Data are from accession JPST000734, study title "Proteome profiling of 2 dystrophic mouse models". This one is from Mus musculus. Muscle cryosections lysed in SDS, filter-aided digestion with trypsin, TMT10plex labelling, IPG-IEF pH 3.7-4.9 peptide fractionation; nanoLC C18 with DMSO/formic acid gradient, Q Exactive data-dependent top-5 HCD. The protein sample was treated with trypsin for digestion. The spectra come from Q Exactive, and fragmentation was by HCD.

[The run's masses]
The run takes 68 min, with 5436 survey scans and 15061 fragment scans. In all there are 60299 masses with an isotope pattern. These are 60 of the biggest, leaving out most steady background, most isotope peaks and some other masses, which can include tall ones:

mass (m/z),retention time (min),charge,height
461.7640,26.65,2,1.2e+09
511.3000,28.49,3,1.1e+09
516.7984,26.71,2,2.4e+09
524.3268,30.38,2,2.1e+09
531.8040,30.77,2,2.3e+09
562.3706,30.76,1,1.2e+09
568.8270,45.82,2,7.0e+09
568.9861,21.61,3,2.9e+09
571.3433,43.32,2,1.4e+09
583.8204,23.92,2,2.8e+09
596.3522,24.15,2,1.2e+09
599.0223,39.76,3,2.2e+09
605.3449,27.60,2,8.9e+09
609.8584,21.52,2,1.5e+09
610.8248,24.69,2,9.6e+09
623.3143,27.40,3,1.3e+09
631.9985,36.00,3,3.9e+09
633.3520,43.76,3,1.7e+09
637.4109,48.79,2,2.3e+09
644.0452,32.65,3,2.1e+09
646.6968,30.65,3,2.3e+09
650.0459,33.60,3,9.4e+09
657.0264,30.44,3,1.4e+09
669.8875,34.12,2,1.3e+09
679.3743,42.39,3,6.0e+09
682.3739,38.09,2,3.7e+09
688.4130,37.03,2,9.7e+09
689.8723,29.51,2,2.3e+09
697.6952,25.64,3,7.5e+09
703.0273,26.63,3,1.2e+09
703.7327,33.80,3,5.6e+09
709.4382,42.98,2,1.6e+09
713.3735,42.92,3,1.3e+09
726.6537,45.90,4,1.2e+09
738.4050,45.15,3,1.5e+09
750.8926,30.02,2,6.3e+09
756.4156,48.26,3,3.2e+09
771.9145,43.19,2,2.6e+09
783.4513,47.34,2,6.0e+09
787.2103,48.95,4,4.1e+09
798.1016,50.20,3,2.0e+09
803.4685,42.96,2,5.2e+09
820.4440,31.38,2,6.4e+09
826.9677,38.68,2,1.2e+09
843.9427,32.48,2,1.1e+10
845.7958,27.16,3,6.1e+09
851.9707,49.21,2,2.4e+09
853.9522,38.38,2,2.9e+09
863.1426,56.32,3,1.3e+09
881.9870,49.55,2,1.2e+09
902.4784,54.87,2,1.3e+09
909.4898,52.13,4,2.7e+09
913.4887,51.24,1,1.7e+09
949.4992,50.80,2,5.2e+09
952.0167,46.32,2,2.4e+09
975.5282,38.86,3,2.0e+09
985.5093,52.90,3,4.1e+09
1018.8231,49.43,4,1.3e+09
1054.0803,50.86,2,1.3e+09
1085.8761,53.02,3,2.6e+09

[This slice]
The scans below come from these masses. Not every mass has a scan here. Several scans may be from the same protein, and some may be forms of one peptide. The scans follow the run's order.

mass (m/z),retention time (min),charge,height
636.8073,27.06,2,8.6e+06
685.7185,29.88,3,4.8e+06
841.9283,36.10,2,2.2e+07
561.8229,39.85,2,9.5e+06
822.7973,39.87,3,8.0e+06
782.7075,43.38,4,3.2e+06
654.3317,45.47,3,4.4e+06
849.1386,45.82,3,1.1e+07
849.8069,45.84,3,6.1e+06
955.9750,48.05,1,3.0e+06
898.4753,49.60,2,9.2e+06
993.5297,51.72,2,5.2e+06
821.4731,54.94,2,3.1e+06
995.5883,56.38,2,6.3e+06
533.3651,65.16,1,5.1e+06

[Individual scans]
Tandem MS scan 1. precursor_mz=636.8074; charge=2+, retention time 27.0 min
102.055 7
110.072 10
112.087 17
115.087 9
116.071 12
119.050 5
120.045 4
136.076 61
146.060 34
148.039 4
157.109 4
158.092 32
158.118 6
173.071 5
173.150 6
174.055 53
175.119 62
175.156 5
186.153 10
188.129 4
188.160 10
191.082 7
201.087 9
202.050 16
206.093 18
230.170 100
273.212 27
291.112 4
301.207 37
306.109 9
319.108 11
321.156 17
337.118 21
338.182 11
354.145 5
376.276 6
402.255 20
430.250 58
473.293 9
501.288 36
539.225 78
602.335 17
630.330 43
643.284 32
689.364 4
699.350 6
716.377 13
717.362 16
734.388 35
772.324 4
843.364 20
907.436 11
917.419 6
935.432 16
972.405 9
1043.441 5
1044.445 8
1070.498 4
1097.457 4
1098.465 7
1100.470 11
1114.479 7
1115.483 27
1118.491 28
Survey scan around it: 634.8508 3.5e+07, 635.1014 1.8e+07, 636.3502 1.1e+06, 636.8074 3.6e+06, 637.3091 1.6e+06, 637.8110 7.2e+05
Ion assignments:
175.119	y1
338.182	y2
643.284	y4
772.324	y5
843.364	y6
972.405	y7
301.207	b1
430.250	b2
501.288	b3
630.330	b4
717.362	b5
935.432	b6
157.109	y1-H2O
158.092	y1-NH3
321.156	y2-NH3
539.225	y3-NH3
699.350	b5-H2O
917.419	b6-H2O
273.212	a1
402.255	a2
473.293	a3
602.335	a4
689.364	a5
907.436	a6
201.087	int. EA
306.109	int. SW[Dioxidation]
102.055	imm. E
112.087	imm. R-NH3
136.076	imm. Y
230.170	intact tag
Best hit: [TMT6plex]-AEAESW[Dioxidation]YR
Estimated confidence: high, 90%
Source protein: Keratin, type II cuticular 87 (Krt87, Q6IMF0) (or a close relative)

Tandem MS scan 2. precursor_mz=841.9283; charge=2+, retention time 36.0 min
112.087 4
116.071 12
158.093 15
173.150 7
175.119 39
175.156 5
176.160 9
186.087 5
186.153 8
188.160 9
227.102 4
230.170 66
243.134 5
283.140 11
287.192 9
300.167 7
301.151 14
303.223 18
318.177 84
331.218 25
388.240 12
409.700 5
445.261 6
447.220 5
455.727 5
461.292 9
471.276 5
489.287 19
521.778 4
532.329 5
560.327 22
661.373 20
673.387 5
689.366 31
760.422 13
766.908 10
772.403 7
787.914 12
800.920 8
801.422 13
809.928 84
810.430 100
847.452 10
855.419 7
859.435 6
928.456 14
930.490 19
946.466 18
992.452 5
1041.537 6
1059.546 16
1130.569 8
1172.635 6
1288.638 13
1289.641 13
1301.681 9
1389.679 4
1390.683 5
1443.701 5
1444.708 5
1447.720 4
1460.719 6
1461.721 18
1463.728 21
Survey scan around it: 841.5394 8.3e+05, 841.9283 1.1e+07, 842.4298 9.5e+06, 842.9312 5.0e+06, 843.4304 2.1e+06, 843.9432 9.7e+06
Ion assignments:
175.119	y1
318.177	y2
447.220	y3
673.387	y5
760.422	y6
847.452	y7
331.218	b1
388.240	b2
489.287	b3
560.327	b4
689.366	b5
158.093	y1-NH3
300.167	y2-H2O
301.151	y2-NH3
930.490	y8-CH4SO
1130.569	y10-CH4SO
1288.638	y12-CH4SO
471.276	b3-H2O
772.403	b6-CH4SO
859.435	b7-CH4SO
946.466	b8-CH4SO
992.452	b8-H2O
1059.546	b9-CH4SO
1172.635	b10-CH4SO
1301.681	b11-CH4SO
303.223	a1
461.292	a3
532.329	a4
661.373	a5
809.928	precursor-CH4SO²⁺
112.087	imm. R-NH3
230.170	intact tag
810.430	precursor-CH4SO²⁺ 13C
1289.641	y12-CH4SO 13C
Best hit: [TMT6plex]-TGTAEM[Oxidation]SSILEE[Methyl]R
Estimated confidence: high, 90%
Source protein: ATP synthase F(1) complex subunit alpha, mitochondrial (Atp5f1a, Q03265)

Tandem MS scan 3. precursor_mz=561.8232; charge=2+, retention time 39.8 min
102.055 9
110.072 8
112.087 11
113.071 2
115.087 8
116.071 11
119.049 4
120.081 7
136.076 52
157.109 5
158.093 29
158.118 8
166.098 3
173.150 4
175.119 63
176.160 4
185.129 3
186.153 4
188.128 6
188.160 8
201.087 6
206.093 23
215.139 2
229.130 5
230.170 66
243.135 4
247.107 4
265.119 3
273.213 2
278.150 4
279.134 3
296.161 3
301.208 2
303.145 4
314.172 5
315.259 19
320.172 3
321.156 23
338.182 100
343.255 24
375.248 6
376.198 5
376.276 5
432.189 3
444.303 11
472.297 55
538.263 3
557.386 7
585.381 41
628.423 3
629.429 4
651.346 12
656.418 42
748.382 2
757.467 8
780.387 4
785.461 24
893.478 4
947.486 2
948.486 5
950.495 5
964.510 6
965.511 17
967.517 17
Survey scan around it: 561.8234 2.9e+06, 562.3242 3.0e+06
Ion assignments:
175.119	y1
338.182	y2
538.263	y4
651.346	y5
780.387	y6
343.255	b1
472.297	b2
585.381	b3
656.418	b4
785.461	b5
157.109	y1-H2O
158.093	y1-NH3
320.172	y2-H2O
321.156	y2-NH3
315.259	a1
444.303	a2
557.386	a3
628.423	a4
757.467	a5
185.129	int. LA
201.087	int. AQ[Deamidated]
215.139	int. EL-CO
243.135	int. EL
296.161	int. ELA-H2O
314.172	int. ELA
102.055	imm. E
112.087	imm. R-NH3
136.076	imm. Y
230.170	intact tag
Best hit: [TMT6plex]-LELAQ[Deamidated]YR
Estimated confidence: very high, 99%
Source protein: ATP synthase F(1) complex subunit alpha, mitochondrial (Atp5f1a, Q03265)

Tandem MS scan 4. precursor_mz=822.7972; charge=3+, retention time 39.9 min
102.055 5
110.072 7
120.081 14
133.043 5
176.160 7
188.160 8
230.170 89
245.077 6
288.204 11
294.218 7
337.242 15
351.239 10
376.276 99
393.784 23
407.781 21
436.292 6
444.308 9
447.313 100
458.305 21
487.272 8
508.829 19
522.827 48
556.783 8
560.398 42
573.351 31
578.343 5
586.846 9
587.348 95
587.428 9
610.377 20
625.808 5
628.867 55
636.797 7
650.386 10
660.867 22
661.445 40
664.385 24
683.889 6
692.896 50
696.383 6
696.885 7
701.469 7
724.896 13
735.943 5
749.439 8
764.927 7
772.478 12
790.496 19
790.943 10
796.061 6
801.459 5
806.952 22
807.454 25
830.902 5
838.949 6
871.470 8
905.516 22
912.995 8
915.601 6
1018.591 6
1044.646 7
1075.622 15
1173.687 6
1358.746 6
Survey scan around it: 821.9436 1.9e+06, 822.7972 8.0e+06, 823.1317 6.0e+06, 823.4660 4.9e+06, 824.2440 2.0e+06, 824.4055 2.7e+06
Ion assignments:
376.276	y1
447.313	y2
560.398	y3
661.445	y4
905.516	y6
1018.591	y7
1075.622	y8
587.428	b1
294.218	b1²⁺
701.469	b2
351.239	b2²⁺
407.781	b3²⁺
915.601	b4
458.305	b4²⁺
1044.646	b5
522.827	b5²⁺
1173.687	b6
587.348	b6²⁺
660.867	b7²⁺
696.383	b8²⁺
724.896	b9²⁺
838.949	b11²⁺
772.478	y5-H2O
1358.746	y11-CH4SO
578.343	b6-H2O²⁺
801.459	precursor-CH4SO³⁺
245.077	int. DE
102.055	imm. E
230.170	intact tag
696.885	b8²⁺ 13C
Best hit: [TMT6plex]-K[TMT6plex]NLTEEM[Oxidation]AGLDETIAK[TMT6plex]
Estimated confidence: very high, 99%
Source protein: Myosin-1 (Myh1, Q5SX40) (or a close relative)

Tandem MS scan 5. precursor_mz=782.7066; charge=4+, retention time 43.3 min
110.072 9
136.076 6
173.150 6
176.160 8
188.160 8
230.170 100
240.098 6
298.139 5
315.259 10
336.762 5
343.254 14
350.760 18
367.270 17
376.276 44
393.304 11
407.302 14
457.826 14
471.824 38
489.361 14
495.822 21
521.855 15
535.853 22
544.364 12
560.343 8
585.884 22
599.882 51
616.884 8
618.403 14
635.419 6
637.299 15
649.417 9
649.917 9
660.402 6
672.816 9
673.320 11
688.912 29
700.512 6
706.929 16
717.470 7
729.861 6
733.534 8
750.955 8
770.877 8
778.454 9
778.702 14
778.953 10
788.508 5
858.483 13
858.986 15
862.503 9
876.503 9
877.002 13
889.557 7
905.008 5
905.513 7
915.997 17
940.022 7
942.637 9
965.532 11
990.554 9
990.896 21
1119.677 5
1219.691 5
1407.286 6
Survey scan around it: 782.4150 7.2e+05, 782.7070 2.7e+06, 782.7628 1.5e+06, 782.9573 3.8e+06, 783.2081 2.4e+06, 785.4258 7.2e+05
Ion assignments:
376.276	y1
733.534	y2
367.270	y2²⁺
495.822	y4²⁺
1119.677	y5
560.343	y5²⁺
616.884	y6²⁺
660.402	y7²⁺
688.912	y8²⁺
858.483	y11²⁺
915.997	y12²⁺
965.532	y13²⁺
343.254	b1
700.512	b2
350.760	b2²⁺
407.302	b3²⁺
942.637	b4
471.824	b4²⁺
535.853	b5²⁺
599.882	b6²⁺
649.417	b7²⁺
706.929	b8²⁺
876.503	b11²⁺
905.008	b12²⁺
940.022	b13-NH3²⁺
315.259	a1
778.454	precursor-NH3⁴⁺
230.170	intact tag
649.917	b7²⁺ 13C
778.702	precursor-NH3⁴⁺ 13C
778.953	precursor-NH3⁴⁺ 13C2
858.986	y11²⁺ 13C
877.002	b11²⁺ 13C
905.513	b12²⁺ 13C
Best hit: [TMT6plex]-IK[TMT6plex]LEQQVDD[Dehydrated]LEGSLEQEK[TMT6plex]K[TMT6plex]
Estimated confidence: moderate, 80%
Could also be: [TMT6plex]-IK[TMT6plex]LEQQVDDLE[Dehydrated]GSLEQEK[TMT6plex]K[TMT6plex] [very low, 10%]
These differ only in where the modification sits.
Source protein: Myosin-1 (Myh1, Q5SX40) (or a close relative)

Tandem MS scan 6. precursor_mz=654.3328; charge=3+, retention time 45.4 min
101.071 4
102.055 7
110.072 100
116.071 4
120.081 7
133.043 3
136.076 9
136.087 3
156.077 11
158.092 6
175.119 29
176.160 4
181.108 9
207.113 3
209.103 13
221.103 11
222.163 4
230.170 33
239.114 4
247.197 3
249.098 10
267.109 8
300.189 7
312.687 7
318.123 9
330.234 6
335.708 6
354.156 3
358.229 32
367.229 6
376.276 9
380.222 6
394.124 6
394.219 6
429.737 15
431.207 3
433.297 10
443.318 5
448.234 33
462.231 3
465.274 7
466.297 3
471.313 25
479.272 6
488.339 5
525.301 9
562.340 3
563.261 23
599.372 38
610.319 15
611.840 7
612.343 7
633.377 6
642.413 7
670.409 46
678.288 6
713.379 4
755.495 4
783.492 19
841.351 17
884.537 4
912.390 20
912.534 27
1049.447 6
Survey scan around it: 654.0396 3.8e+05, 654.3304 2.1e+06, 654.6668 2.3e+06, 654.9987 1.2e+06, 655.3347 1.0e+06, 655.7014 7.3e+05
Ion assignments:
175.119	y1
448.234	y3
563.261	y4
678.288	y5
841.351	y6
912.390	y7
1049.447	y8
358.229	b1
471.313	b2
599.372	b3
670.409	b4
783.492	b5
912.534	b6
525.301	b7²⁺
158.092	y1-NH3
318.123	y2-NH3
431.207	y3-NH3
330.234	a1
443.318	a2
642.413	a4
755.495	a5
884.537	a6
181.108	int. HA-CO
209.103	int. HA
239.114	int. EH-CO
249.098	int. EH-H2O
267.109	int. EH
394.124	int. YDD
101.071	imm. Q
102.055	imm. E
110.072	imm. H
133.043	imm. C(cam)
136.076	imm. Y
230.170	intact tag
Best hit: [TMT6plex]-QIQALEHAYDDLC[Carbamidomethyl]R
Estimated confidence: very high, 99%
Source protein: Ubiquitin-like modifier-activating enzyme ATG7 (Atg7, Q9D906)

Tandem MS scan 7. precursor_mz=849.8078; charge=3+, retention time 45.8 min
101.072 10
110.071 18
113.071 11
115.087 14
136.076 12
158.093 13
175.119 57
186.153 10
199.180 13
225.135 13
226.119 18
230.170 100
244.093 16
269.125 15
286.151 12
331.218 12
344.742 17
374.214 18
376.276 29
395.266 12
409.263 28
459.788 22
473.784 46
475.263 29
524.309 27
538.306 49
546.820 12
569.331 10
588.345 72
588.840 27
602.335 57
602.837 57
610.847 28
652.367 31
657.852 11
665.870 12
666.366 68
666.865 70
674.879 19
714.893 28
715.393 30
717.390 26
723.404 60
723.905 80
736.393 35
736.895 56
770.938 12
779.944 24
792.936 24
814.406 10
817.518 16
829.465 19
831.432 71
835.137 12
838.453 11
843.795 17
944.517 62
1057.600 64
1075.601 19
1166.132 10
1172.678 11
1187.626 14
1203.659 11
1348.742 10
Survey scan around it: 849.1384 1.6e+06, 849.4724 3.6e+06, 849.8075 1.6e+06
Ion assignments:
175.119	y1
374.214	y3
475.263	y4
588.345	y5
717.390	y6
831.432	y7
944.517	y8
1057.600	y9
331.218	b1
344.742	b2²⁺
817.518	b3
409.263	b3²⁺
473.784	b4²⁺
1075.601	b5
538.306	b5²⁺
1203.659	b6
602.335	b6²⁺
158.093	y1-NH3
286.151	y2-NH3
814.406	y7-NH3
657.852	b7-H2O²⁺
736.393	b8-NH3²⁺
792.936	b9-NH3²⁺
244.093	int. NE
101.072	imm. Q
230.170	intact tag
602.837	b6²⁺ 13C
736.895	b8-NH3²⁺ 13C
Best hit: [TMT6plex]-TK[TMT6plex]EEEQQ[Deamidated]RLINELTAQR via the M+2 peak
Estimated confidence: moderate, 65%
Could also be: [TMT6plex]-TK[TMT6plex]EEEQQRLINELTAQR via the M+3 peak [very low, 15%]; [TMT6plex]-TK[TMT6plex]EEEQ[Deamidated]QRLINELTAQR via the M+2 peak [very low, 5%]
Deamidation and a 13C precursor both add about 1 Da.
Source protein: Myosin-1 (Myh1, Q5SX40)

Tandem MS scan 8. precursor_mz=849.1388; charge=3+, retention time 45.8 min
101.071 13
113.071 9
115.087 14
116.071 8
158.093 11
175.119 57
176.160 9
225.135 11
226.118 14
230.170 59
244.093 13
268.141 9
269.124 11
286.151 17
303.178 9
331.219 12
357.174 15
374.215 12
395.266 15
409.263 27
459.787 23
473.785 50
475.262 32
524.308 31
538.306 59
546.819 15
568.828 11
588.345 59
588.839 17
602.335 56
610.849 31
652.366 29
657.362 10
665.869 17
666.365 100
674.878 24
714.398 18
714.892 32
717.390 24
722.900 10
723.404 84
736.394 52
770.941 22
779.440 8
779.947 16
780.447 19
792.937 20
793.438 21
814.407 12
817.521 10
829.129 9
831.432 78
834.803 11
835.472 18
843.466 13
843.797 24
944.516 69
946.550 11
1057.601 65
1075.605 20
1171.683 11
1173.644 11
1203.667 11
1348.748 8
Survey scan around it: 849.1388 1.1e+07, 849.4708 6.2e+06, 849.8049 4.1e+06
Ion assignments:
175.119	y1
303.178	y2
374.215	y3
475.262	y4
588.345	y5
717.390	y6
831.432	y7
944.516	y8
1057.601	y9
331.219	b1
817.521	b3
409.263	b3²⁺
473.785	b4²⁺
1075.605	b5
538.306	b5²⁺
1203.667	b6
602.335	b6²⁺
158.093	y1-NH3
286.151	y2-NH3
814.407	y7-NH3
736.394	b8-NH3²⁺
792.937	b9-NH3²⁺
843.466	precursor-NH3³⁺
244.093	int. NE
357.174	int. INE
101.071	imm. Q
230.170	intact tag
793.438	b9-NH3²⁺ 13C
843.797	precursor-NH3³⁺ 13C
Best hit: [TMT6plex]-TK[TMT6plex]EEEQQ[Deamidated]RLINELTAQR
Estimated confidence: moderate, 65%
Could also be: [TMT6plex]-TK[TMT6plex]EEEQQRLINELTAQR via the M+1 peak [very low, 20%]
Deamidation and a 13C precursor both add about 1 Da.
Source protein: Myosin-1 (Myh1, Q5SX40)

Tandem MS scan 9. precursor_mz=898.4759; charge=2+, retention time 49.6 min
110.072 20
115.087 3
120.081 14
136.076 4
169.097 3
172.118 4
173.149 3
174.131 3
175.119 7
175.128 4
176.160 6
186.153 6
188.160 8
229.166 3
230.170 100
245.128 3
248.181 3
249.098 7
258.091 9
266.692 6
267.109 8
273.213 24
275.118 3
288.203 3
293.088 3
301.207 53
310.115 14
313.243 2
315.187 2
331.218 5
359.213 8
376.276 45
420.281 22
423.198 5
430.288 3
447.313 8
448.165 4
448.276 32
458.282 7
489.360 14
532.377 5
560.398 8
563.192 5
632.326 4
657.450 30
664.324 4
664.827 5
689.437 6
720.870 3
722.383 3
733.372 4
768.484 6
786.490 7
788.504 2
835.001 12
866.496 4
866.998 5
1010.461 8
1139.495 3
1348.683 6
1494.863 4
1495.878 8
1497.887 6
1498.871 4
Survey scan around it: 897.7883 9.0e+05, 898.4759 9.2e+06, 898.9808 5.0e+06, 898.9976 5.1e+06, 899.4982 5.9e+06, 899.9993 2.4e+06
Ion assignments:
376.276	y1
489.360	y2
560.398	y3
657.450	y4
786.490	y5
1348.683	y9
301.207	b1
448.276	b2
1010.461	b6
1139.495	b7
768.484	y5-H2O
273.213	a1
420.281	a2
169.097	int. PA
245.128	int. FP
258.091	int. PC[Carbamidomethyl]
448.165	int. PC[Carbamidomethyl]W[Trp->Kynurenin]
563.192	int. PC[Carbamidomethyl]W[Trp->Kynurenin]D
120.081	imm. F
230.170	intact tag
Best hit: [TMT6plex]-AFPC[Carbamidomethyl]W[Trp->Kynurenin]DEPAIK[TMT6plex]
Estimated confidence: high, 85%
Source protein: Puromycin-sensitive aminopeptidase (Npepps, Q11011)

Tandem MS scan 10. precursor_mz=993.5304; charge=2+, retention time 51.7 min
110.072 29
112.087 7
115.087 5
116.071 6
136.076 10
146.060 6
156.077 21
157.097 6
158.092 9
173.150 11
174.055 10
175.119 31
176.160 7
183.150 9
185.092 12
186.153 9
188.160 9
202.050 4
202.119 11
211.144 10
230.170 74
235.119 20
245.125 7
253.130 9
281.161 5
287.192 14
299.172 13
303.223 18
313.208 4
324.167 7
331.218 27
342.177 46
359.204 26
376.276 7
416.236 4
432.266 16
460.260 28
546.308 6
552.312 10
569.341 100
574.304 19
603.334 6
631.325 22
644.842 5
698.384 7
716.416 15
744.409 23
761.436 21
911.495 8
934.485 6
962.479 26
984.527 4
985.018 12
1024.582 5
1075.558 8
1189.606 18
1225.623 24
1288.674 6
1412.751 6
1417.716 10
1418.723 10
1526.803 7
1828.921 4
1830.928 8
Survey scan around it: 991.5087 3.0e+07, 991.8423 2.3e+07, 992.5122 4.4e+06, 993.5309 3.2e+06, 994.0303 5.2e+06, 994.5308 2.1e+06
Ion assignments:
175.119	y1
359.204	y3
569.341	y5
698.384	y6
911.495	y8
1024.582	y9
1412.751	y12
1526.803	y13
331.218	b1
460.260	b2
574.304	b3
631.325	b4
744.409	b5
962.479	b6
1075.558	b7
1189.606	b8
1288.674	b9
1417.716	b10
158.092	y1-NH3
245.125	y2-NH3
342.177	y3-NH3
552.312	y5-NH3
1225.623	y10-NH3
303.223	a1
432.266	a2
546.308	a3
603.334	a4
716.416	a5
934.485	a6
984.527	precursor-H2O²⁺
985.018	precursor-NH3²⁺
157.097	int. PS-CO
183.150	int. PL-CO
185.092	int. PS
211.144	int. PL
112.087	imm. R-NH3
230.170	intact tag
1418.723	b10 13C
Best hit: [TMT6plex]-TENGLW[Dioxidation]LNVEPLPSR
Estimated confidence: high, 90%
Source protein: Cytochrome P450, family 4, subfamily f, polypeptide 39 (Cyp4f39, Q8BGU0)

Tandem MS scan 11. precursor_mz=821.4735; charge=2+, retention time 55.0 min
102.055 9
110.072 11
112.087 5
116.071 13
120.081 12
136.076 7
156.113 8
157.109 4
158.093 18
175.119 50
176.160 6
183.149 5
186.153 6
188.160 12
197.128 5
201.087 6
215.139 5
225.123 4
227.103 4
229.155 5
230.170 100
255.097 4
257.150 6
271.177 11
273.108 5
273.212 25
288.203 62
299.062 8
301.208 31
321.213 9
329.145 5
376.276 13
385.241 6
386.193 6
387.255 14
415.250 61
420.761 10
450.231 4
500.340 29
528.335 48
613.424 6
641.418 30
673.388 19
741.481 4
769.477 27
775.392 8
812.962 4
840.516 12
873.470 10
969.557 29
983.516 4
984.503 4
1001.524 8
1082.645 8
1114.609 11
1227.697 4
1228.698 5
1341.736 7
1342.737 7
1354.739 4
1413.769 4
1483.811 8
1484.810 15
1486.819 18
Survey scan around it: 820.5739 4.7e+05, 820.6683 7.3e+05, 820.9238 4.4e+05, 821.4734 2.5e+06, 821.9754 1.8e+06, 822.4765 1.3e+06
Ion assignments:
175.119	y1
288.203	y2
673.388	y5
873.470	y7
1001.524	y8
1114.609	y9
1227.697	y10
1341.736	y11
301.208	b1
415.250	b2
528.335	b3
641.418	b4
769.477	b5
840.516	b6
969.557	b7
1082.645	b8
1354.739	b10
157.109	y1-H2O
158.093	y1-NH3
271.177	y2-NH3
983.516	y8-H2O
984.503	y8-NH3
273.212	a1
387.255	a2
500.340	a3
613.424	a4
741.481	a5
812.962	precursor-NH3²⁺
201.087	int. AE
229.155	int. IE[Methyl]-CO
255.097	int. E[Methyl]E-H2O
257.150	int. IE[Methyl]
273.108	int. E[Methyl]E
329.145	int. QAE
386.193	int. EIE[Methyl]
102.055	imm. E
112.087	imm. R-NH3
230.170	intact tag
1228.698	y10 13C
1342.737	y11 13C
Best hit: [TMT6plex]-ANLLQAEIE[Methyl]ELR
Estimated confidence: low, 45%
Could also be: [TMT6plex]-ANLLQAEIEE[Methyl]LR [low, 45%]
These differ only in where the modification sits.
Source protein: Myosin-1 (Myh1, Q5SX40) (or a close relative)

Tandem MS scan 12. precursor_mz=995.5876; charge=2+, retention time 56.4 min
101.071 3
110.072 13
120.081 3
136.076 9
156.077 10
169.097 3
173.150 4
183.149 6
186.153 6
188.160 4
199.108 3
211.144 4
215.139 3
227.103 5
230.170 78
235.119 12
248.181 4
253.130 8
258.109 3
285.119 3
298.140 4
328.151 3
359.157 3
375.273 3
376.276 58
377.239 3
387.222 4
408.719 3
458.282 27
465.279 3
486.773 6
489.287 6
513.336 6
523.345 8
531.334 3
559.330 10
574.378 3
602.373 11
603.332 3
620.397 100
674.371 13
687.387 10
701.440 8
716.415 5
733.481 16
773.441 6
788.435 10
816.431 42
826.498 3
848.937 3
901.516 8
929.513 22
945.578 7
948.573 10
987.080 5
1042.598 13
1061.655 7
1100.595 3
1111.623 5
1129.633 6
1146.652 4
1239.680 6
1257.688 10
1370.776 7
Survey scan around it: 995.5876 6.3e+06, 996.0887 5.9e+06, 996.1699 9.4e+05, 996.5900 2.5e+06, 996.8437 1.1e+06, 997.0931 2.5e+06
Ion assignments:
376.276	y1
523.345	y2
620.397	y3
733.481	y4
948.573	y6
1061.655	y7
531.334	y7²⁺
458.282	b1
559.330	b2
687.387	b3
816.431	b4
929.513	b5
1042.598	b6
1129.633	b7
1257.688	b8
1370.776	b9
1111.623	b7-H2O
1239.680	b8-H2O
788.435	a4
901.516	a5
987.080	precursor-NH3²⁺
183.149	int. LP-CO
211.144	int. LP
258.109	int. QE
359.157	int. TQE
101.071	imm. Q
120.081	imm. F
230.170	intact tag
Best hit: [TMT6plex]-K[Succinyl]TQEILSQLPFK[TMT6plex]
Estimated confidence: high, 90%
Source protein: Glutaredoxin-1 (Glrx, Q9QUH0)

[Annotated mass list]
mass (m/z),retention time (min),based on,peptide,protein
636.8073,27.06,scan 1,[TMT6plex]-AEAESW[Dioxidation]YR,Krt87 (or a close relative)
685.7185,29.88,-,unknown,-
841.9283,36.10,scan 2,[TMT6plex]-TGTAEM[Oxidation]SSILEE[Methyl]R,Atp5f1a
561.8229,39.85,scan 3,[TMT6plex]-LELAQ[Deamidated]YR,Atp5f1a
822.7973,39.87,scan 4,[TMT6plex]-K[TMT6plex]NLTEEM[Oxidation]AGLDETIAK[TMT6plex],Myh1 (or a close relative)
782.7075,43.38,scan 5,[TMT6plex]-IK[TMT6plex]LEQQVDD[Dehydrated]LEGSLEQEK[TMT6plex]K[TMT6plex] (site uncertain),Myh1 (or a close relative)
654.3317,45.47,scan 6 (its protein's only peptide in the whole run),[TMT6plex]-QIQALEHAYDDLC[Carbamidomethyl]R,Atg7 (rests on one peptide)
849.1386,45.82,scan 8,[TMT6plex]-TK[TMT6plex]EEEQQ[Deamidated]RLINELTAQR (uncertain),Myh1
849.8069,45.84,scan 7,[TMT6plex]-TK[TMT6plex]EEEQQ[Deamidated]RLINELTAQR via the M+2 peak (uncertain),Myh1
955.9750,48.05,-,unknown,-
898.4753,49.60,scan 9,[TMT6plex]-AFPC[Carbamidomethyl]W[Trp->Kynurenin]DEPAIK[TMT6plex],Npepps
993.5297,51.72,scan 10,[TMT6plex]-TENGLW[Dioxidation]LNVEPLPSR,Cyp4f39
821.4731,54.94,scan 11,[TMT6plex]-ANLLQAEIE[Methyl]ELR (site uncertain),Myh1 (or a close relative)
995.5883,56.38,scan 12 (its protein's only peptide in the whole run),[TMT6plex]-K[Succinyl]TQEILSQLPFK[TMT6plex],Glrx (rests on one peptide)
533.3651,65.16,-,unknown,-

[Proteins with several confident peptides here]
- Scans 2 and 3: 2 peptides of ATP synthase F(1) complex subunit alpha, mitochondrial (Atp5f1a, Q03265). These scans cover residues 46-58 and 435-441 of its 553 residues.
- Scans 4, 5, 7, 8 and 11: 4 peptides of Myosin-1 (Myh1, Q5SX40). These scans cover residues 983-998, 1032-1050, 1268-1284 and 1685-1696 of its 1942 residues. 3 of the peptides could also come from a close relative.